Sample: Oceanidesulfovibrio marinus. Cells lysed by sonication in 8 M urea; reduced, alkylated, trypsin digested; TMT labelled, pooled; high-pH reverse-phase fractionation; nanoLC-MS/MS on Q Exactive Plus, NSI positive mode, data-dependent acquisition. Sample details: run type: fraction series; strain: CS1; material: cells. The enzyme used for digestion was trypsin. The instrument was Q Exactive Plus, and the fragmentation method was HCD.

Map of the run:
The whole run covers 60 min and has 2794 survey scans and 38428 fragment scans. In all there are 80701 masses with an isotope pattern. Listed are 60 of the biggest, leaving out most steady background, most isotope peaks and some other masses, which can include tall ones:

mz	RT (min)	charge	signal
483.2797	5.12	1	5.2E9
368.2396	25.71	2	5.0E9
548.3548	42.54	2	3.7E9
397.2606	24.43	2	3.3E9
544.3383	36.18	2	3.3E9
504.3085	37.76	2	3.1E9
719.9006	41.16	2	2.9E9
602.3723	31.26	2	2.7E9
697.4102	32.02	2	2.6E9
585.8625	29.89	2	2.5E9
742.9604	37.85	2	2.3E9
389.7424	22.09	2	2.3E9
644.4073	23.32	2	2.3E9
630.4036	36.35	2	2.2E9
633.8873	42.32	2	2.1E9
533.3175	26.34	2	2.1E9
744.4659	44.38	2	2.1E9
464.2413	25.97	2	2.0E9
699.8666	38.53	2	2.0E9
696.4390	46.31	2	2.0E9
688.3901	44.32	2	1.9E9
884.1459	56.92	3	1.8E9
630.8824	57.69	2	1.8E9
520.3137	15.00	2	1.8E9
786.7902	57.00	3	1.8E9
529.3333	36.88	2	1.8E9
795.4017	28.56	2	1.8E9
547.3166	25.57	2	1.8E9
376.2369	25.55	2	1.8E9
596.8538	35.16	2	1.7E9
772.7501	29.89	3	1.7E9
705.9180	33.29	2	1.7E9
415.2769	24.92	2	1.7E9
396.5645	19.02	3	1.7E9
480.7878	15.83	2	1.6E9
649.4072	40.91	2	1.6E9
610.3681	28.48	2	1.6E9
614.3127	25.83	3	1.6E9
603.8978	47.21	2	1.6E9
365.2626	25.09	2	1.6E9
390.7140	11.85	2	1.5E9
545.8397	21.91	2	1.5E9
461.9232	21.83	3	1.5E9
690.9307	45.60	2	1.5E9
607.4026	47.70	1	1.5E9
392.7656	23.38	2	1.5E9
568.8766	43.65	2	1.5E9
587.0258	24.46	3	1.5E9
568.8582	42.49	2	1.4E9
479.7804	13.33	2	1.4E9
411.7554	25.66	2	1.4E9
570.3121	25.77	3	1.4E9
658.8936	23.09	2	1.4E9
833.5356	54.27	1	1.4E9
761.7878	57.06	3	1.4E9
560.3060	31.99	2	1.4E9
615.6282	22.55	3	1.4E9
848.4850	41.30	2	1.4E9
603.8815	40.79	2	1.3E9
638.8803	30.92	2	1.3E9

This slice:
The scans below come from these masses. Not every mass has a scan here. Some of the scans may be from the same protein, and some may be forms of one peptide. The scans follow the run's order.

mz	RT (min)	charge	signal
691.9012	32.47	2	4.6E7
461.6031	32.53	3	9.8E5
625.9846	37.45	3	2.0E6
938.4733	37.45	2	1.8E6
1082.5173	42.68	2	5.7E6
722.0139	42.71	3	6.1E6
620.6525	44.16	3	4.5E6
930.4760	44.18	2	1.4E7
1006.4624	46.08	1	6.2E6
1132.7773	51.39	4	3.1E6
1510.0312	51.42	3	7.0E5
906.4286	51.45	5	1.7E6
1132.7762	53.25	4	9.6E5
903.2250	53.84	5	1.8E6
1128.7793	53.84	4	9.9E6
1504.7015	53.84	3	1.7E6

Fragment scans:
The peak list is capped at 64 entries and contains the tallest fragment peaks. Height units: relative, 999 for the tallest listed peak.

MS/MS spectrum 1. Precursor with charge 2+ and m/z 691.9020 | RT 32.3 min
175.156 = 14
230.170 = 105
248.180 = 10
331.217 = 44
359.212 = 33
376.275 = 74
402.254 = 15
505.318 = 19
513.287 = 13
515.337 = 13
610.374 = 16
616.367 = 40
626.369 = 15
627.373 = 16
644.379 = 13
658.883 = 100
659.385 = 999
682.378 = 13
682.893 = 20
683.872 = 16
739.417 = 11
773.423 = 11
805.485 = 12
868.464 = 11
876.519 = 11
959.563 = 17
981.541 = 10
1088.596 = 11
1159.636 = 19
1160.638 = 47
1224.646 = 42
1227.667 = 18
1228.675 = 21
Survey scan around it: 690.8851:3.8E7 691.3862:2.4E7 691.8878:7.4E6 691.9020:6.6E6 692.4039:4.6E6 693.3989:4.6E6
Proposed sequence: [TMT6plex]-TALQ[Deamidated]ESFK[TMT6plex]
Estimated probability: 90%
Competing matches: none
Peak identities:
175.156 = 14 <unassigned>
230.170 = 105 <tag ion>
248.180 = 10 <unassigned>
331.217 = 44 <b1>
359.212 = 33 <unassigned>
376.275 = 74 <y1>
402.254 = 15 <b2>
505.318 = 19 <unassigned>
513.287 = 13 <unassigned>
515.337 = 13 <b3>
610.374 = 16 <y3>
616.367 = 40 <unassigned>
626.369 = 15 <b4-H2O>
627.373 = 16 <unassigned>
644.379 = 13 <b4>
658.883 = 100 <unassigned>
659.385 = 999 <unassigned>
682.378 = 13 <unassigned>
682.893 = 20 <parent-H2O++>
683.872 = 16 <unassigned>
739.417 = 11 <y4>
773.423 = 11 <b5>
805.485 = 12 <unassigned>
868.464 = 11 <y5>
876.519 = 11 <unassigned>
959.563 = 17 <unassigned>
981.541 = 10 <y6>
1088.596 = 11 <unassigned>
1159.636 = 19 <unassigned>
1160.638 = 47 <unassigned>
1224.646 = 42 <unassigned>
1227.667 = 18 <unassigned>
1228.675 = 21 <unassigned>

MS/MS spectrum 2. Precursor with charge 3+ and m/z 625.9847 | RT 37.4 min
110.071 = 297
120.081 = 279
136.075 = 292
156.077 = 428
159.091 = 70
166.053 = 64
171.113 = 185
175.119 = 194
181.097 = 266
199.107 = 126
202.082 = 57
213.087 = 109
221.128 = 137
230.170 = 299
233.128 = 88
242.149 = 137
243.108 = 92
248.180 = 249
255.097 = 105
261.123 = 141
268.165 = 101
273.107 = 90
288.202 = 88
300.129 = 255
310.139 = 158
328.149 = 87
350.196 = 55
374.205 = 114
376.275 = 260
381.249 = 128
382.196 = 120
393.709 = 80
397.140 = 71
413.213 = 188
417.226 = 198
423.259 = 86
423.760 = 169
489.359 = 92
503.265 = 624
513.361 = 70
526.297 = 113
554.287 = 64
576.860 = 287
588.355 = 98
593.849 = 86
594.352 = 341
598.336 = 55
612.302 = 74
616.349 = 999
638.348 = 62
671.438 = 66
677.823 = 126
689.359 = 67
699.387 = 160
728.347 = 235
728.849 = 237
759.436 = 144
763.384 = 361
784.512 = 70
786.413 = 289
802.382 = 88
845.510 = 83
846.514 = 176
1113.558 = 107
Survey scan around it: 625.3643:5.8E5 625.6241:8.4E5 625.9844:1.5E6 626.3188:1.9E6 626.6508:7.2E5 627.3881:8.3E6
Proposed sequence: [TMT6plex]-GSEIM[Oxidation]PTEPYLLGSH
Estimated probability: 99%
Competing matches: none
Peak identities:
110.071 = 297 <H immonium>
120.081 = 279 <unassigned>
136.075 = 292 <Y immonium>
156.077 = 428 <y1>
159.091 = 70 <unassigned>
166.053 = 64 <unassigned>
171.113 = 185 <unassigned>
175.119 = 194 <unassigned>
181.097 = 266 <unassigned>
199.107 = 126 <unassigned>
202.082 = 57 <unassigned>
213.087 = 109 <unassigned>
221.128 = 137 <unassigned>
230.170 = 299 <tag ion>
233.128 = 88 <unassigned>
242.149 = 137 <unassigned>
243.108 = 92 <y2>
248.180 = 249 <unassigned>
255.097 = 105 <unassigned>
261.123 = 141 <unassigned>
268.165 = 101 <unassigned>
273.107 = 90 <unassigned>
288.202 = 88 <unassigned>
300.129 = 255 <y3>
310.139 = 158 <int PTE-H2O>
328.149 = 87 <int PTE>
350.196 = 55 <unassigned>
374.205 = 114 <int PYL>
376.275 = 260 <unassigned>
381.249 = 128 <unassigned>
382.196 = 120 <unassigned>
393.709 = 80 <y7++>
397.140 = 71 <unassigned>
413.213 = 188 <y4>
417.226 = 198 <unassigned>
423.259 = 86 <unassigned>
423.760 = 169 <unassigned>
489.359 = 92 <unassigned>
503.265 = 624 <b3>
513.361 = 70 <unassigned>
526.297 = 113 <y5>
554.287 = 64 <unassigned>
576.860 = 287 <unassigned>
588.355 = 98 <a4>
593.849 = 86 <unassigned>
594.352 = 341 <unassigned>
598.336 = 55 <b4-H2O>
612.302 = 74 <unassigned>
616.349 = 999 <b4>
638.348 = 62 <unassigned>
671.438 = 66 <unassigned>
677.823 = 126 <unassigned>
689.359 = 67 <y6>
699.387 = 160 <b5-CH4SO>
728.347 = 235 <unassigned>
728.849 = 237 <unassigned>
759.436 = 144 <unassigned>
763.384 = 361 <b5>
784.512 = 70 <unassigned>
786.413 = 289 <y7>
802.382 = 88 <unassigned>
845.510 = 83 <unassigned>
846.514 = 176 <unassigned>
1113.558 = 107 <y10>

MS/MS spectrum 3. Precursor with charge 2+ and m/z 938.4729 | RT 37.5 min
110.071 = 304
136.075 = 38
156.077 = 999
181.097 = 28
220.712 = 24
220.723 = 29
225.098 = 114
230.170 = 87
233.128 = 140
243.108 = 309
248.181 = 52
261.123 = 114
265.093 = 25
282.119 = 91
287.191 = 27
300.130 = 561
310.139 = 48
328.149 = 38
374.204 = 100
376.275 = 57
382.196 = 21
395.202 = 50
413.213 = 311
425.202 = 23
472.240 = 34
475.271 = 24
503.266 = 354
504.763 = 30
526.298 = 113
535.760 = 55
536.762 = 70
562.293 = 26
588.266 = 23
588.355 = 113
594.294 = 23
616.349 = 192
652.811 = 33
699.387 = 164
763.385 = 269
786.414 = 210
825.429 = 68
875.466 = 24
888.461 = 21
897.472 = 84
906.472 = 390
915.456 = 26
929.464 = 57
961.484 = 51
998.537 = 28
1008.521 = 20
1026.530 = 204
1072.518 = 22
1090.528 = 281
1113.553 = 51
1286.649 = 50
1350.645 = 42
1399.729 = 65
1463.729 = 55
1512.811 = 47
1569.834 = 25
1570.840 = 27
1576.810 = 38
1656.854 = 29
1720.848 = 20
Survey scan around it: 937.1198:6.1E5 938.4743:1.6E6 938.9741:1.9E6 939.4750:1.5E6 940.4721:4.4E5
The same neutral mass as scan 2, in a different charge state and at about the same time. The peaks in common include that scan's b5, y1, y2, y3, y4, y5, y7 and y10.
Proposed sequence: [TMT6plex]-GSEIM[Oxidation]PTEPYLLGSH
Estimated probability: 99%
Competing matches: none
Peak identities:
110.071 = 304 <H immonium>
136.075 = 38 <Y immonium>
156.077 = 999 <y1>
181.097 = 28 <unassigned>
220.712 = 24 <unassigned>
220.723 = 29 <unassigned>
225.098 = 114 <y2-H2O>
230.170 = 87 <tag ion>
233.128 = 140 <int PY-CO>
243.108 = 309 <y2>
248.181 = 52 <unassigned>
261.123 = 114 <int PY>
265.093 = 25 <unassigned>
282.119 = 91 <y3-H2O>
287.191 = 27 <b1>
300.130 = 561 <y3>
310.139 = 48 <int PTE-H2O>
328.149 = 38 <int PTE>
374.204 = 100 <int PYL>
376.275 = 57 <unassigned>
382.196 = 21 <unassigned>
395.202 = 50 <y4-H2O>
413.213 = 311 <y4>
425.202 = 23 <int PTEP>
472.240 = 34 <unassigned>
475.271 = 24 <a3>
503.266 = 354 <b3>
504.763 = 30 <unassigned>
526.298 = 113 <y5>
535.760 = 55 <unassigned>
536.762 = 70 <unassigned>
562.293 = 26 <unassigned>
588.266 = 23 <int PTEPY>
588.355 = 113 <a4>
594.294 = 23 <unassigned>
616.349 = 192 <b4>
652.811 = 33 <unassigned>
699.387 = 164 <b5-CH4SO>
763.385 = 269 <b5>
786.414 = 210 <y7>
825.429 = 68 <unassigned>
875.466 = 24 <unassigned>
888.461 = 21 <unassigned>
897.472 = 84 <unassigned>
906.472 = 390 <parent-CH4SO++>
915.456 = 26 <y8>
929.464 = 57 <parent-H2O++>
961.484 = 51 <b7>
998.537 = 28 <unassigned>
1008.521 = 20 <unassigned>
1026.530 = 204 <b8-CH4SO>
1072.518 = 22 <b8-H2O>
1090.528 = 281 <b8>
1113.553 = 51 <y10>
1286.649 = 50 <b10-CH4SO>
1350.645 = 42 <b10>
1399.729 = 65 <b11-CH4SO>
1463.729 = 55 <b11>
1512.811 = 47 <b12-CH4SO>
1569.834 = 25 <b13-CH4SO>
1570.840 = 27 <b13-CH4SO M+1>
1576.810 = 38 <b12>
1656.854 = 29 <unassigned>
1720.848 = 20 <unassigned>

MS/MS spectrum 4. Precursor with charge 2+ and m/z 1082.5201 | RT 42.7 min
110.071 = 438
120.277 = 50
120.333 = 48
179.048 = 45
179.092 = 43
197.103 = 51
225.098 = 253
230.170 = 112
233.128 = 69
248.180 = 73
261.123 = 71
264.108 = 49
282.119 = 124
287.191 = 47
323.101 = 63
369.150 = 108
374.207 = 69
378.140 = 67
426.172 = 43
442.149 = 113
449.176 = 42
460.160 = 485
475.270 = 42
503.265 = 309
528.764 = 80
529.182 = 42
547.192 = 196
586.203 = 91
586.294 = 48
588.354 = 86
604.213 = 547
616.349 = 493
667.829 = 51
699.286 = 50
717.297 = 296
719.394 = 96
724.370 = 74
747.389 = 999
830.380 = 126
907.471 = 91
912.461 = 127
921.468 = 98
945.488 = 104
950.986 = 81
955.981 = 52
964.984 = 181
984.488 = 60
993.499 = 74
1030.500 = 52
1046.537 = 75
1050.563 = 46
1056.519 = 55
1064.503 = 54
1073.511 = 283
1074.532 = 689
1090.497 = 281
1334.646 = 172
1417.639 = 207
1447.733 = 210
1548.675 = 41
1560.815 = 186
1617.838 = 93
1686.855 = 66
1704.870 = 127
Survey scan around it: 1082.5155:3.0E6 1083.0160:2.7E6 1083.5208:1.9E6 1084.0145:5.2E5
Against scan 3, this peptide measures about 288.09 Da heavier. Recurring here: that scan's b1, b3 and b4.
Proposed sequence: [TMT6plex]-GSEIMPTEPYLLGSHSGC[Carbamidomethyl]
Estimated probability: 99%
Competing matches: none
Peak identities:
110.071 = 438 <H immonium>
120.277 = 50 <unassigned>
120.333 = 48 <unassigned>
179.048 = 45 <y1>
179.092 = 43 <unassigned>
197.103 = 51 <int SH-CO>
225.098 = 253 <int SH>
230.170 = 112 <tag ion>
233.128 = 69 <int PY-CO>
248.180 = 73 <unassigned>
261.123 = 71 <int PY>
264.108 = 49 <int GSH-H2O>
282.119 = 124 <int GSH>
287.191 = 47 <b1>
323.101 = 63 <y3>
369.150 = 108 <int GSHS>
374.207 = 69 <int PYL>
378.140 = 67 <unassigned>
426.172 = 43 <unassigned>
442.149 = 113 <y4-H2O>
449.176 = 42 <unassigned>
460.160 = 485 <y4>
475.270 = 42 <a3>
503.265 = 309 <b3>
528.764 = 80 <unassigned>
529.182 = 42 <y5-H2O>
547.192 = 196 <y5>
586.203 = 91 <y6-H2O>
586.294 = 48 <unassigned>
588.354 = 86 <a4>
604.213 = 547 <y6>
616.349 = 493 <b4>
667.829 = 51 <unassigned>
699.286 = 50 <y7-H2O>
717.297 = 296 <y7>
719.394 = 96 <a5>
724.370 = 74 <unassigned>
747.389 = 999 <b5>
830.380 = 126 <y8>
907.471 = 91 <unassigned>
912.461 = 127 <b15-H2O++>
921.468 = 98 <b15++>
945.488 = 104 <b7>
950.986 = 81 <unassigned>
955.981 = 52 <b16-H2O++>
964.984 = 181 <b16++>
984.488 = 60 <b17-H2O++>
993.499 = 74 <b17++>
1030.500 = 52 <unassigned>
1046.537 = 75 <a8>
1050.563 = 46 <unassigned>
1056.519 = 55 <b8-H2O>
1064.503 = 54 <unassigned>
1073.511 = 283 <parent-H2O++>
1074.532 = 689 <b8>
1090.497 = 281 <y10>
1334.646 = 172 <b10>
1417.639 = 207 <y13>
1447.733 = 210 <b11>
1548.675 = 41 <y14>
1560.815 = 186 <b12>
1617.838 = 93 <b13>
1686.855 = 66 <b14-H2O>
1704.870 = 127 <b14>

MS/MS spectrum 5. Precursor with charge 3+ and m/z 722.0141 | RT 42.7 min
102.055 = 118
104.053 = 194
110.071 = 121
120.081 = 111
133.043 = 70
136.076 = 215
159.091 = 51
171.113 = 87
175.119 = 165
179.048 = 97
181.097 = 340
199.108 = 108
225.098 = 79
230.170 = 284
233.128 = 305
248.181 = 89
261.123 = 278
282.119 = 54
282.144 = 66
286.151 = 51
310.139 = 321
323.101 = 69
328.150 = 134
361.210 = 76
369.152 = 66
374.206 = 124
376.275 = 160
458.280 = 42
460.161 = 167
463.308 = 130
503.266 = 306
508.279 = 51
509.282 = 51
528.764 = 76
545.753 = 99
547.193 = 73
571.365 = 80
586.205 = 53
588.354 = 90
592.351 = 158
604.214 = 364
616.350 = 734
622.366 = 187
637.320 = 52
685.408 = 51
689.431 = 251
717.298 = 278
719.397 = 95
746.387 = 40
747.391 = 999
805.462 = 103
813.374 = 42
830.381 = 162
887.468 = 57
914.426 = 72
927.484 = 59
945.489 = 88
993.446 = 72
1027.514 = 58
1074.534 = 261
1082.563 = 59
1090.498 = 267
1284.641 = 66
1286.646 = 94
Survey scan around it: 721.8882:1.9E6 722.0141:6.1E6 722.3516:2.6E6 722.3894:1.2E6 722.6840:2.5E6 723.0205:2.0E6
Same neutral mass as scan 4, in a different charge state and at about the same time. The peaks in common include that scan's y1, y3, y4, y5, y6, y7, y8 and y10.
Proposed sequence: [TMT6plex]-GSEIMPTEPYLLGSHSGC[Carbamidomethyl]
Estimated probability: 99%
Competing matches: none
Peak identities:
102.055 = 118 <E immonium>
104.053 = 194 <M immonium>
110.071 = 121 <H immonium>
120.081 = 111 <unassigned>
133.043 = 70 <C(cam) immonium>
136.076 = 215 <Y immonium>
159.091 = 51 <unassigned>
171.113 = 87 <int LG>
175.119 = 165 <unassigned>
179.048 = 97 <y1>
181.097 = 340 <int PT-H2O>
199.108 = 108 <int PT>
225.098 = 79 <int SH>
230.170 = 284 <tag ion>
233.128 = 305 <int PY-CO>
248.181 = 89 <unassigned>
261.123 = 278 <int PY>
282.119 = 54 <int GSH>
282.144 = 66 <unassigned>
286.151 = 51 <unassigned>
310.139 = 321 <int PTE-H2O>
323.101 = 69 <y3>
328.150 = 134 <int PTE>
361.210 = 76 <unassigned>
369.152 = 66 <int GSHS>
374.206 = 124 <int PYL>
376.275 = 160 <unassigned>
458.280 = 42 <unassigned>
460.161 = 167 <y4>
463.308 = 130 <unassigned>
503.266 = 306 <b3>
508.279 = 51 <unassigned>
509.282 = 51 <unassigned>
528.764 = 76 <unassigned>
545.753 = 99 <y10++>
547.193 = 73 <y5>
571.365 = 80 <unassigned>
586.205 = 53 <y6-H2O>
588.354 = 90 <a4>
592.351 = 158 <unassigned>
604.214 = 364 <y6>
616.350 = 734 <b4>
622.366 = 187 <unassigned>
637.320 = 52 <unassigned>
685.408 = 51 <unassigned>
689.431 = 251 <unassigned>
717.298 = 278 <y7>
719.397 = 95 <a5>
746.387 = 40 <unassigned>
747.391 = 999 <b5>
805.462 = 103 <unassigned>
813.374 = 42 <unassigned>
830.381 = 162 <y8>
887.468 = 57 <unassigned>
914.426 = 72 <unassigned>
927.484 = 59 <b7-H2O>
945.489 = 88 <b7>
993.446 = 72 <y9>
1027.514 = 58 <unassigned>
1074.534 = 261 <b8>
1082.563 = 59 <unassigned>
1090.498 = 267 <y10>
1284.641 = 66 <unassigned>
1286.646 = 94 <unassigned>

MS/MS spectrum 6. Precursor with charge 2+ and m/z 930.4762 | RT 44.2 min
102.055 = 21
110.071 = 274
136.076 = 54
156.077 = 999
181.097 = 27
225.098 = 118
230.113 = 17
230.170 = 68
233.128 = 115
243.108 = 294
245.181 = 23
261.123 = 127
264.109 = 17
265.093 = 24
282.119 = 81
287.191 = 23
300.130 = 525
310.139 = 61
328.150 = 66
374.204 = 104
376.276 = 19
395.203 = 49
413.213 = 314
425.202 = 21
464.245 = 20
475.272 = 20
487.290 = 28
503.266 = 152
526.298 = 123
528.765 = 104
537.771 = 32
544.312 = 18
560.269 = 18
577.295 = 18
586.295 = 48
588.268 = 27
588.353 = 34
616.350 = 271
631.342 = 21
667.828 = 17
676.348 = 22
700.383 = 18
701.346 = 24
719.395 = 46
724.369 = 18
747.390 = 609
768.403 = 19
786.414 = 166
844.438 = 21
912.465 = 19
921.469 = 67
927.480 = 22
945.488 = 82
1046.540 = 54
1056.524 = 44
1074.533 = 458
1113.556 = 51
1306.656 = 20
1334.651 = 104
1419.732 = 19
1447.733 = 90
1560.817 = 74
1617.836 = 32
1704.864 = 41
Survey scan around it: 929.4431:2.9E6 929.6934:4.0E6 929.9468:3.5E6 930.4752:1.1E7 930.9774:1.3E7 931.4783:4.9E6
Against scan 3, this peptide measures about 15.99 Da lighter. The peaks in common include scan 3's b4, y1, y2, y3, y4, y5, y7 and y10. Moved by the same mass: scan 3's b5 to 747.390, b7 to 945.488, b8 to 1074.533, b10 to 1334.651, b11 to 1447.733.
Proposed sequence: [TMT6plex]-GSEIMPTEPYLLGSH
Estimated probability: 99%
Competing matches: none
Peak identities:
102.055 = 21 <E immonium>
110.071 = 274 <H immonium>
136.076 = 54 <Y immonium>
156.077 = 999 <y1>
181.097 = 27 <unassigned>
225.098 = 118 <y2-H2O>
230.113 = 17 <unassigned>
230.170 = 68 <tag ion>
233.128 = 115 <int PY-CO>
243.108 = 294 <y2>
245.181 = 23 <unassigned>
261.123 = 127 <int PY>
264.109 = 17 <unassigned>
265.093 = 24 <unassigned>
282.119 = 81 <y3-H2O>
287.191 = 23 <b1>
300.130 = 525 <y3>
310.139 = 61 <int PTE-H2O>
328.150 = 66 <int PTE>
374.204 = 104 <int PYL>
376.276 = 19 <unassigned>
395.203 = 49 <y4-H2O>
413.213 = 314 <y4>
425.202 = 21 <int PTEP>
464.245 = 20 <unassigned>
475.272 = 20 <a3>
487.290 = 28 <int PYLL>
503.266 = 152 <b3>
526.298 = 123 <y5>
528.765 = 104 <unassigned>
537.771 = 32 <unassigned>
544.312 = 18 <int PYLLG>
560.269 = 18 <unassigned>
577.295 = 18 <unassigned>
586.295 = 48 <unassigned>
588.268 = 27 <int PTEPY>
588.353 = 34 <a4>
616.350 = 271 <b4>
631.342 = 21 <int PYLLGS>
667.828 = 17 <unassigned>
676.348 = 22 <unassigned>
700.383 = 18 <unassigned>
701.346 = 24 <int PTEPYL>
719.395 = 46 <a5>
724.369 = 18 <unassigned>
747.390 = 609 <b5>
768.403 = 19 <y7-H2O>
786.414 = 166 <y7>
844.438 = 21 <b6>
912.465 = 19 <unassigned>
921.469 = 67 <parent-H2O++>
927.480 = 22 <b7-H2O>
945.488 = 82 <b7>
1046.540 = 54 <a8>
1056.524 = 44 <b8-H2O>
1074.533 = 458 <b8>
1113.556 = 51 <y10>
1306.656 = 20 <a10>
1334.651 = 104 <b10>
1419.732 = 19 <a11>
1447.733 = 90 <b11>
1560.817 = 74 <b12>
1617.836 = 32 <b13>
1704.864 = 41 <b14>

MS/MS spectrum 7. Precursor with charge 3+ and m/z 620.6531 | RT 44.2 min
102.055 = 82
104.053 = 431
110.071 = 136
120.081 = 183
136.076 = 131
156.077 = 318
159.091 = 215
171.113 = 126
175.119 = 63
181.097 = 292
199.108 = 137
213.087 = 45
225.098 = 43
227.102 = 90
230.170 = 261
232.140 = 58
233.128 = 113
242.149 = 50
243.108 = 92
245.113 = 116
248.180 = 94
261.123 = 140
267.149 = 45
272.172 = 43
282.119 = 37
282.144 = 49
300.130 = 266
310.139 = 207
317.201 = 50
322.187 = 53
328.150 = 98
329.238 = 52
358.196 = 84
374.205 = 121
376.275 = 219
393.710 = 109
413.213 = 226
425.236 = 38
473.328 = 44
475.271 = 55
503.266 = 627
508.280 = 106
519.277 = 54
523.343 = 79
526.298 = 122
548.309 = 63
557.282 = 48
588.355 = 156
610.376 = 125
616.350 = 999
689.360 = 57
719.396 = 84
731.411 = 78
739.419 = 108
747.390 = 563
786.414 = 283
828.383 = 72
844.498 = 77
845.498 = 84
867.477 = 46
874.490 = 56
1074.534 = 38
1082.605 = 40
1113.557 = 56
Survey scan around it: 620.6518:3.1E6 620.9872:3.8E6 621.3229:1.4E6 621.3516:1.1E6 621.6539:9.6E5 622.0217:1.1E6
The same neutral mass as scan 6, in a different charge state and at about the same time. Shared peaks include scan 6's b8, y1, y2, y3, y4, y5, y7 and y10.
Proposed sequence: [TMT6plex]-GSEIMPTEPYLLGSH
Estimated probability: 98%
Competing matches: none
Peak identities:
102.055 = 82 <E immonium>
104.053 = 431 <M immonium>
110.071 = 136 <H immonium>
120.081 = 183 <unassigned>
136.076 = 131 <Y immonium>
156.077 = 318 <y1>
159.091 = 215 <unassigned>
171.113 = 126 <int LG>
175.119 = 63 <unassigned>
181.097 = 292 <int PT-H2O>
199.108 = 137 <int PT>
213.087 = 45 <unassigned>
225.098 = 43 <y2-H2O>
227.102 = 90 <int EP>
230.170 = 261 <tag ion>
232.140 = 58 <unassigned>
233.128 = 113 <int PY-CO>
242.149 = 50 <unassigned>
243.108 = 92 <y2>
245.113 = 116 <unassigned>
248.180 = 94 <unassigned>
261.123 = 140 <int PY>
267.149 = 45 <unassigned>
272.172 = 43 <unassigned>
282.119 = 37 <y3-H2O>
282.144 = 49 <unassigned>
300.130 = 266 <y3>
310.139 = 207 <int PTE-H2O>
317.201 = 50 <unassigned>
322.187 = 53 <unassigned>
328.150 = 98 <int PTE>
329.238 = 52 <unassigned>
358.196 = 84 <unassigned>
374.205 = 121 <int PYL>
376.275 = 219 <unassigned>
393.710 = 109 <y7++>
413.213 = 226 <y4>
425.236 = 38 <unassigned>
473.328 = 44 <unassigned>
475.271 = 55 <a3>
503.266 = 627 <b3>
508.280 = 106 <unassigned>
519.277 = 54 <unassigned>
523.343 = 79 <unassigned>
526.298 = 122 <y5>
548.309 = 63 <unassigned>
557.282 = 48 <y10++>
588.355 = 156 <a4>
610.376 = 125 <unassigned>
616.350 = 999 <b4>
689.360 = 57 <y6>
719.396 = 84 <a5>
731.411 = 78 <unassigned>
739.419 = 108 <unassigned>
747.390 = 563 <b5>
786.414 = 283 <y7>
828.383 = 72 <unassigned>
844.498 = 77 <unassigned>
845.498 = 84 <unassigned>
867.477 = 46 <unassigned>
874.490 = 56 <unassigned>
1074.534 = 38 <b8>
1082.605 = 40 <unassigned>
1113.557 = 56 <y10>

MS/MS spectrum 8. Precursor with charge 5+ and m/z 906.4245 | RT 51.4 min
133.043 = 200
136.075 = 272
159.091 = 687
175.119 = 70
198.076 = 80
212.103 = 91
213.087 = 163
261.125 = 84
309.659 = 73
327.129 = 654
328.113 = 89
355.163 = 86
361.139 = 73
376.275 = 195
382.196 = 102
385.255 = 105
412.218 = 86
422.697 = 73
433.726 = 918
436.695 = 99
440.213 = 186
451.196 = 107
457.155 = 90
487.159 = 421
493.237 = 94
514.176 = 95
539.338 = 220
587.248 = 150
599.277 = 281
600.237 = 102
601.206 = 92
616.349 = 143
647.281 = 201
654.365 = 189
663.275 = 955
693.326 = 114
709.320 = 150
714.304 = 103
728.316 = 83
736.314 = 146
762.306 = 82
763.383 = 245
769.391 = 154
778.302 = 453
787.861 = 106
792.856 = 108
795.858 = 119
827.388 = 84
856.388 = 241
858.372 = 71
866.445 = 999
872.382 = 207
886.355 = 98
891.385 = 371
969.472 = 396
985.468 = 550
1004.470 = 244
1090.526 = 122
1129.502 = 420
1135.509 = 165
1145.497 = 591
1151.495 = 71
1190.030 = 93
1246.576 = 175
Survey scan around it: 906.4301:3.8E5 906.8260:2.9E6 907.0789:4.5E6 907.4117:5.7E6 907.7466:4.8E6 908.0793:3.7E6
Relative to scan 3, the neutral mass is about 2652.15 Da heavier. Shared peaks include that scan's b4, b5 and b8.
Proposed sequence: [TMT6plex]-GSEIM[Oxidation]PTEPYLLGSHSGC[Carbamidomethyl]C[Carbamidomethyl]GIWVSGPDEDWVPDDYK[TMT6plex]
Estimated probability: 90%
Competing matches: none
Peak identities:
133.043 = 200 <C(cam) immonium>
136.075 = 272 <Y immonium>
159.091 = 687 <W immonium>
175.119 = 70 <unassigned>
198.076 = 80 <unassigned>
212.103 = 91 <unassigned>
213.087 = 163 <unassigned>
261.125 = 84 <unassigned>
309.659 = 73 <unassigned>
327.129 = 654 <unassigned>
328.113 = 89 <int PDD>
355.163 = 86 <unassigned>
361.139 = 73 <unassigned>
376.275 = 195 <y1>
382.196 = 102 <unassigned>
385.255 = 105 <unassigned>
412.218 = 86 <unassigned>
422.697 = 73 <unassigned>
433.726 = 918 <y5++>
436.695 = 99 <unassigned>
440.213 = 186 <unassigned>
451.196 = 107 <unassigned>
457.155 = 90 <int PDED>
487.159 = 421 <unassigned>
493.237 = 94 <unassigned>
514.176 = 95 <unassigned>
539.338 = 220 <y2>
587.248 = 150 <unassigned>
599.277 = 281 <unassigned>
600.237 = 102 <unassigned>
601.206 = 92 <unassigned>
616.349 = 143 <b4>
647.281 = 201 <unassigned>
654.365 = 189 <y3>
663.275 = 955 <unassigned>
693.326 = 114 <unassigned>
709.320 = 150 <unassigned>
714.304 = 103 <unassigned>
728.316 = 83 <unassigned>
736.314 = 146 <unassigned>
762.306 = 82 <unassigned>
763.383 = 245 <b5>
769.391 = 154 <y4>
778.302 = 453 <unassigned>
787.861 = 106 <unassigned>
792.856 = 108 <unassigned>
795.858 = 119 <y11-NH3++>
827.388 = 84 <unassigned>
856.388 = 241 <unassigned>
858.372 = 71 <unassigned>
866.445 = 999 <y5>
872.382 = 207 <unassigned>
886.355 = 98 <unassigned>
891.385 = 371 <unassigned>
969.472 = 396 <unassigned>
985.468 = 550 <unassigned>
1004.470 = 244 <unassigned>
1090.526 = 122 <b8>
1129.502 = 420 <unassigned>
1135.509 = 165 <unassigned>
1145.497 = 591 <unassigned>
1151.495 = 71 <unassigned>
1190.030 = 93 <b20++>
1246.576 = 175 <b21++>
Probably mixed in: [TMT6plex]-TAC[Carbamidomethyl]M[Oxidation]YIC[Carbamidomethyl]PNDLMILDPDEM[Oxidation]R (3+, m/z 907.08): y1 (175.119), y3 (451.196), y5 (663.275), b4 (709.320), y6 (778.302), b5 (872.382), y7 (891.385), b6 (985.468), y8 (1004.470), y9 (1135.509), b7 (1145.497)

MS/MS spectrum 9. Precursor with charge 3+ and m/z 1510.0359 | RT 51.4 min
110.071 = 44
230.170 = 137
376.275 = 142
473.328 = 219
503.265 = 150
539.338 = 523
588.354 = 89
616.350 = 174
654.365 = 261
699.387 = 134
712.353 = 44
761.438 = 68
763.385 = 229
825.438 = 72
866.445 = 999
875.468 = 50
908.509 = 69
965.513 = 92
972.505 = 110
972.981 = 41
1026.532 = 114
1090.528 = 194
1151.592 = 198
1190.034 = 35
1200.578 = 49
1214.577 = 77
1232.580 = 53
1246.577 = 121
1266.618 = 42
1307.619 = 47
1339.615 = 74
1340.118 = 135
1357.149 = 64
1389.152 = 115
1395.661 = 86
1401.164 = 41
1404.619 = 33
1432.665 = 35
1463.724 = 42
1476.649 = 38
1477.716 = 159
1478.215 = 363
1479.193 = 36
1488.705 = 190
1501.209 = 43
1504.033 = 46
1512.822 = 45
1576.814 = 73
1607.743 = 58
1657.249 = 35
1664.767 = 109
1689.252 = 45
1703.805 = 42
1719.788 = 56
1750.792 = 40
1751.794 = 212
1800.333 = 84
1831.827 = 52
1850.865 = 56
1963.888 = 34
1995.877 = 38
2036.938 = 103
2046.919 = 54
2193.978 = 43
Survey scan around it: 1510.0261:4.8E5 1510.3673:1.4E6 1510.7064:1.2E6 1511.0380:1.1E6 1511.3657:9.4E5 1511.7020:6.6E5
The same neutral mass as scan 8, at another charge and at about the same time. The peaks in common include that scan's b5, b8, b20++, b21++, y1, y2, y3 and y5.
Proposed sequence: [TMT6plex]-GSEIM[Oxidation]PTEPYLLGSHSGC[Carbamidomethyl]C[Carbamidomethyl]GIWVSGPDEDWVPDDYK[TMT6plex]
Estimated probability: 99%
Competing matches: none
Peak identities:
110.071 = 44 <H immonium>
230.170 = 137 <tag ion>
376.275 = 142 <y1>
473.328 = 219 <unassigned>
503.265 = 150 <b3>
539.338 = 523 <y2>
588.354 = 89 <a4>
616.350 = 174 <b4>
654.365 = 261 <y3>
699.387 = 134 <b5-CH4SO>
712.353 = 44 <unassigned>
761.438 = 68 <unassigned>
763.385 = 229 <b5>
825.438 = 72 <unassigned>
866.445 = 999 <y5>
875.468 = 50 <unassigned>
908.509 = 69 <unassigned>
965.513 = 92 <y6>
972.505 = 110 <unassigned>
972.981 = 41 <b16++>
1026.532 = 114 <b8-CH4SO>
1090.528 = 194 <b8>
1151.592 = 198 <y7>
1190.034 = 35 <b20++>
1200.578 = 49 <unassigned>
1214.577 = 77 <unassigned>
1232.580 = 53 <unassigned>
1246.577 = 121 <b21++>
1266.618 = 42 <y8>
1307.619 = 47 <unassigned>
1339.615 = 74 <b22++>
1340.118 = 135 <b22++ M+1>
1357.149 = 64 <unassigned>
1389.152 = 115 <b23++>
1395.661 = 86 <y9>
1401.164 = 41 <unassigned>
1404.619 = 33 <y22++>
1432.665 = 35 <b24++>
1463.724 = 42 <b11>
1476.649 = 38 <y24++>
1477.716 = 159 <unassigned>
1478.215 = 363 <unassigned>
1479.193 = 36 <unassigned>
1488.705 = 190 <parent-CH4SO+++>
1501.209 = 43 <unassigned>
1504.033 = 46 <parent-H2O+++>
1512.822 = 45 <b12-CH4SO>
1576.814 = 73 <b12>
1607.743 = 58 <y11>
1657.249 = 35 <unassigned>
1664.767 = 109 <y12>
1689.252 = 45 <b29++>
1703.805 = 42 <unassigned>
1719.788 = 56 <y28++>
1750.792 = 40 <unassigned>
1751.794 = 212 <y13>
1800.333 = 84 <unassigned>
1831.827 = 52 <b31++>
1850.865 = 56 <y14>
1963.888 = 34 <unassigned>
1995.877 = 38 <unassigned>
2036.938 = 103 <y15>
2046.919 = 54 <unassigned>
2193.978 = 43 <unassigned>

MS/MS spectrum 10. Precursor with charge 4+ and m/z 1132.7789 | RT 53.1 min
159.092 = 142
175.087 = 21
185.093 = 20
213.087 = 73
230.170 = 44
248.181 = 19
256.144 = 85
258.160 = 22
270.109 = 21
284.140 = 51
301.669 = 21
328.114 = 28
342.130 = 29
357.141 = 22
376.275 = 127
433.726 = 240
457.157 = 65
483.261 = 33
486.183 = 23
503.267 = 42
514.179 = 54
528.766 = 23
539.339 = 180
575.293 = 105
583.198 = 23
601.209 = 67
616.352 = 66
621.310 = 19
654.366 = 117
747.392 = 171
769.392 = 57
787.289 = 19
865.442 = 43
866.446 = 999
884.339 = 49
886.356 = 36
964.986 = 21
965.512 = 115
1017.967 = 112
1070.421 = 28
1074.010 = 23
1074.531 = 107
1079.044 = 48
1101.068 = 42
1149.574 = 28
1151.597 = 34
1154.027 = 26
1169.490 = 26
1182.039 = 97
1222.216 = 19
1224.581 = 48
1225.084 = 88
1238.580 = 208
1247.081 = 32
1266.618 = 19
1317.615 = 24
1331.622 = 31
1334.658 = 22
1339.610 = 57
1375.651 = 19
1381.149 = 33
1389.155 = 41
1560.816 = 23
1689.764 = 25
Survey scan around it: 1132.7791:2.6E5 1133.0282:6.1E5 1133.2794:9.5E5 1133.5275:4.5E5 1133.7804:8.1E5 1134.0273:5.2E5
The same neutral mass as scan 8, at another charge, but 2 min later. A modification may sit on another residue here, which would move the fragments between the two sites. Shared peaks include that scan's b4, y1, y2, y3, y4, y5 and y5++.
Proposed sequence: [TMT6plex]-GSEIMPTEPYLLGSHSGC[Carbamidomethyl]C[Carbamidomethyl]GIW[Oxidation]VSGPDEDWVPDDYK[TMT6plex]
Estimated probability: 85%
Competing matches: [TMT6plex]-GSEIMPTEPYLLGSHSGC[Carbamidomethyl]C[Carbamidomethyl]GIWVSGP[Oxidation]DEDWVPDDYK[TMT6plex], probability 10%
Peak identities (first sequence):
159.092 = 142 <W immonium>
175.087 = 21 <unassigned>
185.093 = 20 <int PD-CO>
213.087 = 73 <int PD>
230.170 = 44 <tag ion>
248.181 = 19 <unassigned>
256.144 = 85 <unassigned>
258.160 = 22 <unassigned>
270.109 = 21 <int GPD>
284.140 = 51 <unassigned>
301.669 = 21 <unassigned>
328.114 = 28 <int PDD>
342.130 = 29 <int PDE>
357.141 = 22 <int SGPD>
376.275 = 127 <y1>
433.726 = 240 <y5++>
457.157 = 65 <int PDED>
483.261 = 33 <y6++>
486.183 = 23 <unassigned>
503.267 = 42 <b3>
514.179 = 54 <unassigned>
528.766 = 23 <unassigned>
539.339 = 180 <y2>
575.293 = 105 <unassigned>
583.198 = 23 <unassigned>
601.209 = 67 <unassigned>
616.352 = 66 <b4>
621.310 = 19 <unassigned>
654.366 = 117 <y3>
747.392 = 171 <b5>
769.392 = 57 <y4>
787.289 = 19 <unassigned>
865.442 = 43 <unassigned>
866.446 = 999 <y5>
884.339 = 49 <unassigned>
886.356 = 36 <unassigned>
964.986 = 21 <b16++>
965.512 = 115 <y6>
1017.967 = 112 <y15-H2O++>
1070.421 = 28 <unassigned>
1074.010 = 23 <unassigned>
1074.531 = 107 <b8>
1079.044 = 48 <unassigned>
1101.068 = 42 <unassigned>
1149.574 = 28 <unassigned>
1151.597 = 34 <y7>
1154.027 = 26 <unassigned>
1169.490 = 26 <unassigned>
1182.039 = 97 <b20++>
1222.216 = 19 <unassigned>
1224.581 = 48 <unassigned>
1225.084 = 88 <unassigned>
1238.580 = 208 <b21++>
1247.081 = 32 <unassigned>
1266.618 = 19 <y8>
1317.615 = 24 <unassigned>
1331.622 = 31 <unassigned>
1334.658 = 22 <b10>
1339.610 = 57 <b22++>
1375.651 = 19 <unassigned>
1381.149 = 33 <unassigned>
1389.155 = 41 <b23++>
1560.816 = 23 <b12>
1689.764 = 25 <unassigned>

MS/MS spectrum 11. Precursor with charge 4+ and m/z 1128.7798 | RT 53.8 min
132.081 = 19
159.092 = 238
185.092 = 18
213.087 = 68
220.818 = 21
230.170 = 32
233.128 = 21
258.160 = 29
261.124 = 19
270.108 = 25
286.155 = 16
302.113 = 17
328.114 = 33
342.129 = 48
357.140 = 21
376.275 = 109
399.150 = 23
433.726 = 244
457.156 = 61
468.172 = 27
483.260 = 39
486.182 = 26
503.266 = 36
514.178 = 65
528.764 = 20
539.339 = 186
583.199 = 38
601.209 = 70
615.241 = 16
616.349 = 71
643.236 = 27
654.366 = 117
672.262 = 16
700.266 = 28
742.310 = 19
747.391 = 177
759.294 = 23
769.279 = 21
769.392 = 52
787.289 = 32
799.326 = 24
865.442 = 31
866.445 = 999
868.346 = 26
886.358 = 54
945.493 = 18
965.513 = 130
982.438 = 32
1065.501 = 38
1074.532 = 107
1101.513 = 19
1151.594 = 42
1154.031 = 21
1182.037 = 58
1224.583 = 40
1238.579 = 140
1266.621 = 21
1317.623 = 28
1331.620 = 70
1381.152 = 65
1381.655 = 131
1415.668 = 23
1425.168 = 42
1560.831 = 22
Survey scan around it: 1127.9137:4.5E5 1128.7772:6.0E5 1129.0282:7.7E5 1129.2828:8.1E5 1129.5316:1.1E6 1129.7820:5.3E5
Compared with scan 9, the neutral mass is about 16.00 Da lighter. Recurring here: that scan's b4, y1, y2, y3, y5, y6, y7 and y8. Moved by the same mass, divided by the ion's charge: scan 9's b5 to 747.391, b8 to 1074.532, b12 to 1560.831, b20++ to 1182.037, b21++ to 1238.579.
Proposed sequence: [TMT6plex]-GSEIMPTEPYLLGSHSGC[Carbamidomethyl]C[Carbamidomethyl]GIWVSGPDEDWVPDDYK[TMT6plex]
Estimated probability: 99%
Competing matches: none
Peak identities:
132.081 = 19 <unassigned>
159.092 = 238 <W immonium>
185.092 = 18 <int PD-CO>
213.087 = 68 <int PD>
220.818 = 21 <unassigned>
230.170 = 32 <tag ion>
233.128 = 21 <int PY-CO>
258.160 = 29 <int WV-CO>
261.124 = 19 <int PY>
270.108 = 25 <int GPD>
286.155 = 16 <int WV>
302.113 = 17 <int DW>
328.114 = 33 <int PDD>
342.129 = 48 <int PDE>
357.140 = 21 <int SGPD>
376.275 = 109 <y1>
399.150 = 23 <int GPDE>
433.726 = 244 <y5++>
457.156 = 61 <int PDED>
468.172 = 27 <unassigned>
483.260 = 39 <y6++>
486.182 = 26 <unassigned>
503.266 = 36 <b3>
514.178 = 65 <unassigned>
528.764 = 20 <unassigned>
539.339 = 186 <y2>
583.199 = 38 <unassigned>
601.209 = 70 <unassigned>
615.241 = 16 <unassigned>
616.349 = 71 <b4>
643.236 = 27 <int PDEDW>
654.366 = 117 <y3>
672.262 = 16 <unassigned>
700.266 = 28 <unassigned>
742.310 = 19 <unassigned>
747.391 = 177 <b5>
759.294 = 23 <unassigned>
769.279 = 21 <unassigned>
769.392 = 52 <y4>
787.289 = 32 <unassigned>
799.326 = 24 <unassigned>
865.442 = 31 <unassigned>
866.445 = 999 <y5>
868.346 = 26 <unassigned>
886.358 = 54 <unassigned>
945.493 = 18 <b7>
965.513 = 130 <y6>
982.438 = 32 <unassigned>
1065.501 = 38 <unassigned>
1074.532 = 107 <b8>
1101.513 = 19 <unassigned>
1151.594 = 42 <y7>
1154.031 = 21 <unassigned>
1182.037 = 58 <b20++>
1224.583 = 40 <unassigned>
1238.579 = 140 <b21++>
1266.621 = 21 <y8>
1317.623 = 28 <unassigned>
1331.620 = 70 <b22++>
1381.152 = 65 <b23++>
1381.655 = 131 <b23++ M+1>
1415.668 = 23 <b24-H2O++>
1425.168 = 42 <unassigned>
1560.831 = 22 <b12>

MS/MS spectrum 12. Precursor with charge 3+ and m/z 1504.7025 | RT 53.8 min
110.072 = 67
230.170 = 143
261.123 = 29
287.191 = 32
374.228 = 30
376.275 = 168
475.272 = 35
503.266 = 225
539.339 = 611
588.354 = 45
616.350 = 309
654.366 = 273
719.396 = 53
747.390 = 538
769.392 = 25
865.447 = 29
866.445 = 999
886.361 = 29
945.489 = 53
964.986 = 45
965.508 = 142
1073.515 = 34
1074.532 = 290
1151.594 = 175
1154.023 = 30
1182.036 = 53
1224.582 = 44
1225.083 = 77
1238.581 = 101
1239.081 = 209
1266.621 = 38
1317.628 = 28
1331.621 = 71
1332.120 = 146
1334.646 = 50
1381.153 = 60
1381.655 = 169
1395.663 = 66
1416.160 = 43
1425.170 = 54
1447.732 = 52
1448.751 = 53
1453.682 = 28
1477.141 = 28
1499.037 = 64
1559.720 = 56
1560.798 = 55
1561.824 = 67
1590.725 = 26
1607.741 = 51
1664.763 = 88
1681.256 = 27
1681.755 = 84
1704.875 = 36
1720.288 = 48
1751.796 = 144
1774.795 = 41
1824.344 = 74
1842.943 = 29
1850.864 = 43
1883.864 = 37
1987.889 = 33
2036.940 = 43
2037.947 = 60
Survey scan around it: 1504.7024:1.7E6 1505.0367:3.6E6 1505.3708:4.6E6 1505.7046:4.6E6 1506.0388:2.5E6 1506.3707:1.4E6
The same neutral mass as scan 11, in a different charge state and at about the same time. The peaks in common include that scan's y1, y2, y3, y4, y5, y6, y7 and y8.
Proposed sequence: [TMT6plex]-GSEIMPTEPYLLGSHSGC[Carbamidomethyl]C[Carbamidomethyl]GIWVSGPDEDWVPDDYK[TMT6plex]
Estimated probability: 99%
Competing matches: none
Peak identities:
110.072 = 67 <H immonium>
230.170 = 143 <tag ion>
261.123 = 29 <int PY>
287.191 = 32 <b1>
374.228 = 30 <b2>
376.275 = 168 <y1>
475.272 = 35 <a3>
503.266 = 225 <b3>
539.339 = 611 <y2>
588.354 = 45 <a4>
616.350 = 309 <b4>
654.366 = 273 <y3>
719.396 = 53 <a5>
747.390 = 538 <b5>
769.392 = 25 <y4>
865.447 = 29 <unassigned>
866.445 = 999 <y5>
886.361 = 29 <unassigned>
945.489 = 53 <b7>
964.986 = 45 <b16++>
965.508 = 142 <y6>
1073.515 = 34 <b18++>
1074.532 = 290 <b8>
1151.594 = 175 <y7>
1154.023 = 30 <unassigned>
1182.036 = 53 <b20++>
1224.582 = 44 <unassigned>
1225.083 = 77 <unassigned>
1238.581 = 101 <b21++>
1239.081 = 209 <b21++ M+1>
1266.621 = 38 <y8>
1317.628 = 28 <unassigned>
1331.621 = 71 <b22++>
1332.120 = 146 <b22++ M+1>
1334.646 = 50 <b10>
1381.153 = 60 <b23++>
1381.655 = 169 <b23++ M+1>
1395.663 = 66 <y9>
1416.160 = 43 <unassigned>
1425.170 = 54 <unassigned>
1447.732 = 52 <b11>
1448.751 = 53 <unassigned>
1453.682 = 28 <unassigned>
1477.141 = 28 <unassigned>
1499.037 = 64 <parent-NH3+++>
1559.720 = 56 <unassigned>
1560.798 = 55 <unassigned>
1561.824 = 67 <unassigned>
1590.725 = 26 <y11-NH3>
1607.741 = 51 <y11>
1664.763 = 88 <y12>
1681.256 = 27 <b29++>
1681.755 = 84 <b29++ M+1>
1704.875 = 36 <b14>
1720.288 = 48 <unassigned>
1751.796 = 144 <y13>
1774.795 = 41 <unassigned>
1824.344 = 74 <unassigned>
1842.943 = 29 <unassigned>
1850.864 = 43 <y14>
1883.864 = 37 <unassigned>
1987.889 = 33 <unassigned>
2036.940 = 43 <y15>
2037.947 = 60 <y15 M+1>

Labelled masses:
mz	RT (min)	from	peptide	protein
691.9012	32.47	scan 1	[TMT6plex]-TALQ[Deamidated]ESFK[TMT6plex]	Adenylyl-sulfate reductase subunit alpha (A0A6P1ZPA3)
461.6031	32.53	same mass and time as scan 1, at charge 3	[TMT6plex]-TALQ[Deamidated]ESFK[TMT6plex]	Adenylyl-sulfate reductase subunit alpha (A0A6P1ZPA3)
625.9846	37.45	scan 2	[TMT6plex]-GSEIM[Oxidation]PTEPYLLGSH	Adenylyl-sulfate reductase subunit alpha (A0A6P1ZPA3)
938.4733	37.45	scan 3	[TMT6plex]-GSEIM[Oxidation]PTEPYLLGSH	Adenylyl-sulfate reductase subunit alpha (A0A6P1ZPA3)
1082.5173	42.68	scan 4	[TMT6plex]-GSEIMPTEPYLLGSHSGC[Carbamidomethyl]	Adenylyl-sulfate reductase subunit alpha (A0A6P1ZPA3)
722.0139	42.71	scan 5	[TMT6plex]-GSEIMPTEPYLLGSHSGC[Carbamidomethyl]	Adenylyl-sulfate reductase subunit alpha (A0A6P1ZPA3)
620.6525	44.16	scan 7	[TMT6plex]-GSEIMPTEPYLLGSH	Adenylyl-sulfate reductase subunit alpha (A0A6P1ZPA3)
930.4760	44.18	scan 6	[TMT6plex]-GSEIMPTEPYLLGSH	Adenylyl-sulfate reductase subunit alpha (A0A6P1ZPA3)
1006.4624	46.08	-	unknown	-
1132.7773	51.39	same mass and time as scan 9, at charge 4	[TMT6plex]-GSEIM[Oxidation]PTEPYLLGSHSGC[Carbamidomethyl]C[Carbamidomethyl]GIWVSGPDEDWVPDDYK[TMT6plex]	Adenylyl-sulfate reductase subunit alpha (A0A6P1ZPA3)
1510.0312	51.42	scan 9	[TMT6plex]-GSEIM[Oxidation]PTEPYLLGSHSGC[Carbamidomethyl]C[Carbamidomethyl]GIWVSGPDEDWVPDDYK[TMT6plex]	Adenylyl-sulfate reductase subunit alpha (A0A6P1ZPA3)
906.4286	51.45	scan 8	[TMT6plex]-GSEIM[Oxidation]PTEPYLLGSHSGC[Carbamidomethyl]C[Carbamidomethyl]GIWVSGPDEDWVPDDYK[TMT6plex]	Adenylyl-sulfate reductase subunit alpha (A0A6P1ZPA3)
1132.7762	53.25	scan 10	[TMT6plex]-GSEIMPTEPYLLGSHSGC[Carbamidomethyl]C[Carbamidomethyl]GIW[Oxidation]VSGPDEDWVPDDYK[TMT6plex] (site uncertain)	Adenylyl-sulfate reductase subunit alpha (A0A6P1ZPA3)
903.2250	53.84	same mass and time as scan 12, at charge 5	[TMT6plex]-GSEIMPTEPYLLGSHSGC[Carbamidomethyl]C[Carbamidomethyl]GIWVSGPDEDWVPDDYK[TMT6plex]	Adenylyl-sulfate reductase subunit alpha (A0A6P1ZPA3)
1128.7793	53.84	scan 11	[TMT6plex]-GSEIMPTEPYLLGSHSGC[Carbamidomethyl]C[Carbamidomethyl]GIWVSGPDEDWVPDDYK[TMT6plex]	Adenylyl-sulfate reductase subunit alpha (A0A6P1ZPA3)
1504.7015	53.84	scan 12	[TMT6plex]-GSEIMPTEPYLLGSHSGC[Carbamidomethyl]C[Carbamidomethyl]GIWVSGPDEDWVPDDYK[TMT6plex]	Adenylyl-sulfate reductase subunit alpha (A0A6P1ZPA3)

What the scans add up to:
- Scans 1, 2, 3, 4, 5, 6, 7, 8, 9, 10, 11 and 12: 4 peptides of Adenylyl-sulfate reductase subunit alpha (DQK91_00230, A0A6P1ZPA3). These scans cover residues 357-364 and 404-439 of its 664 residues.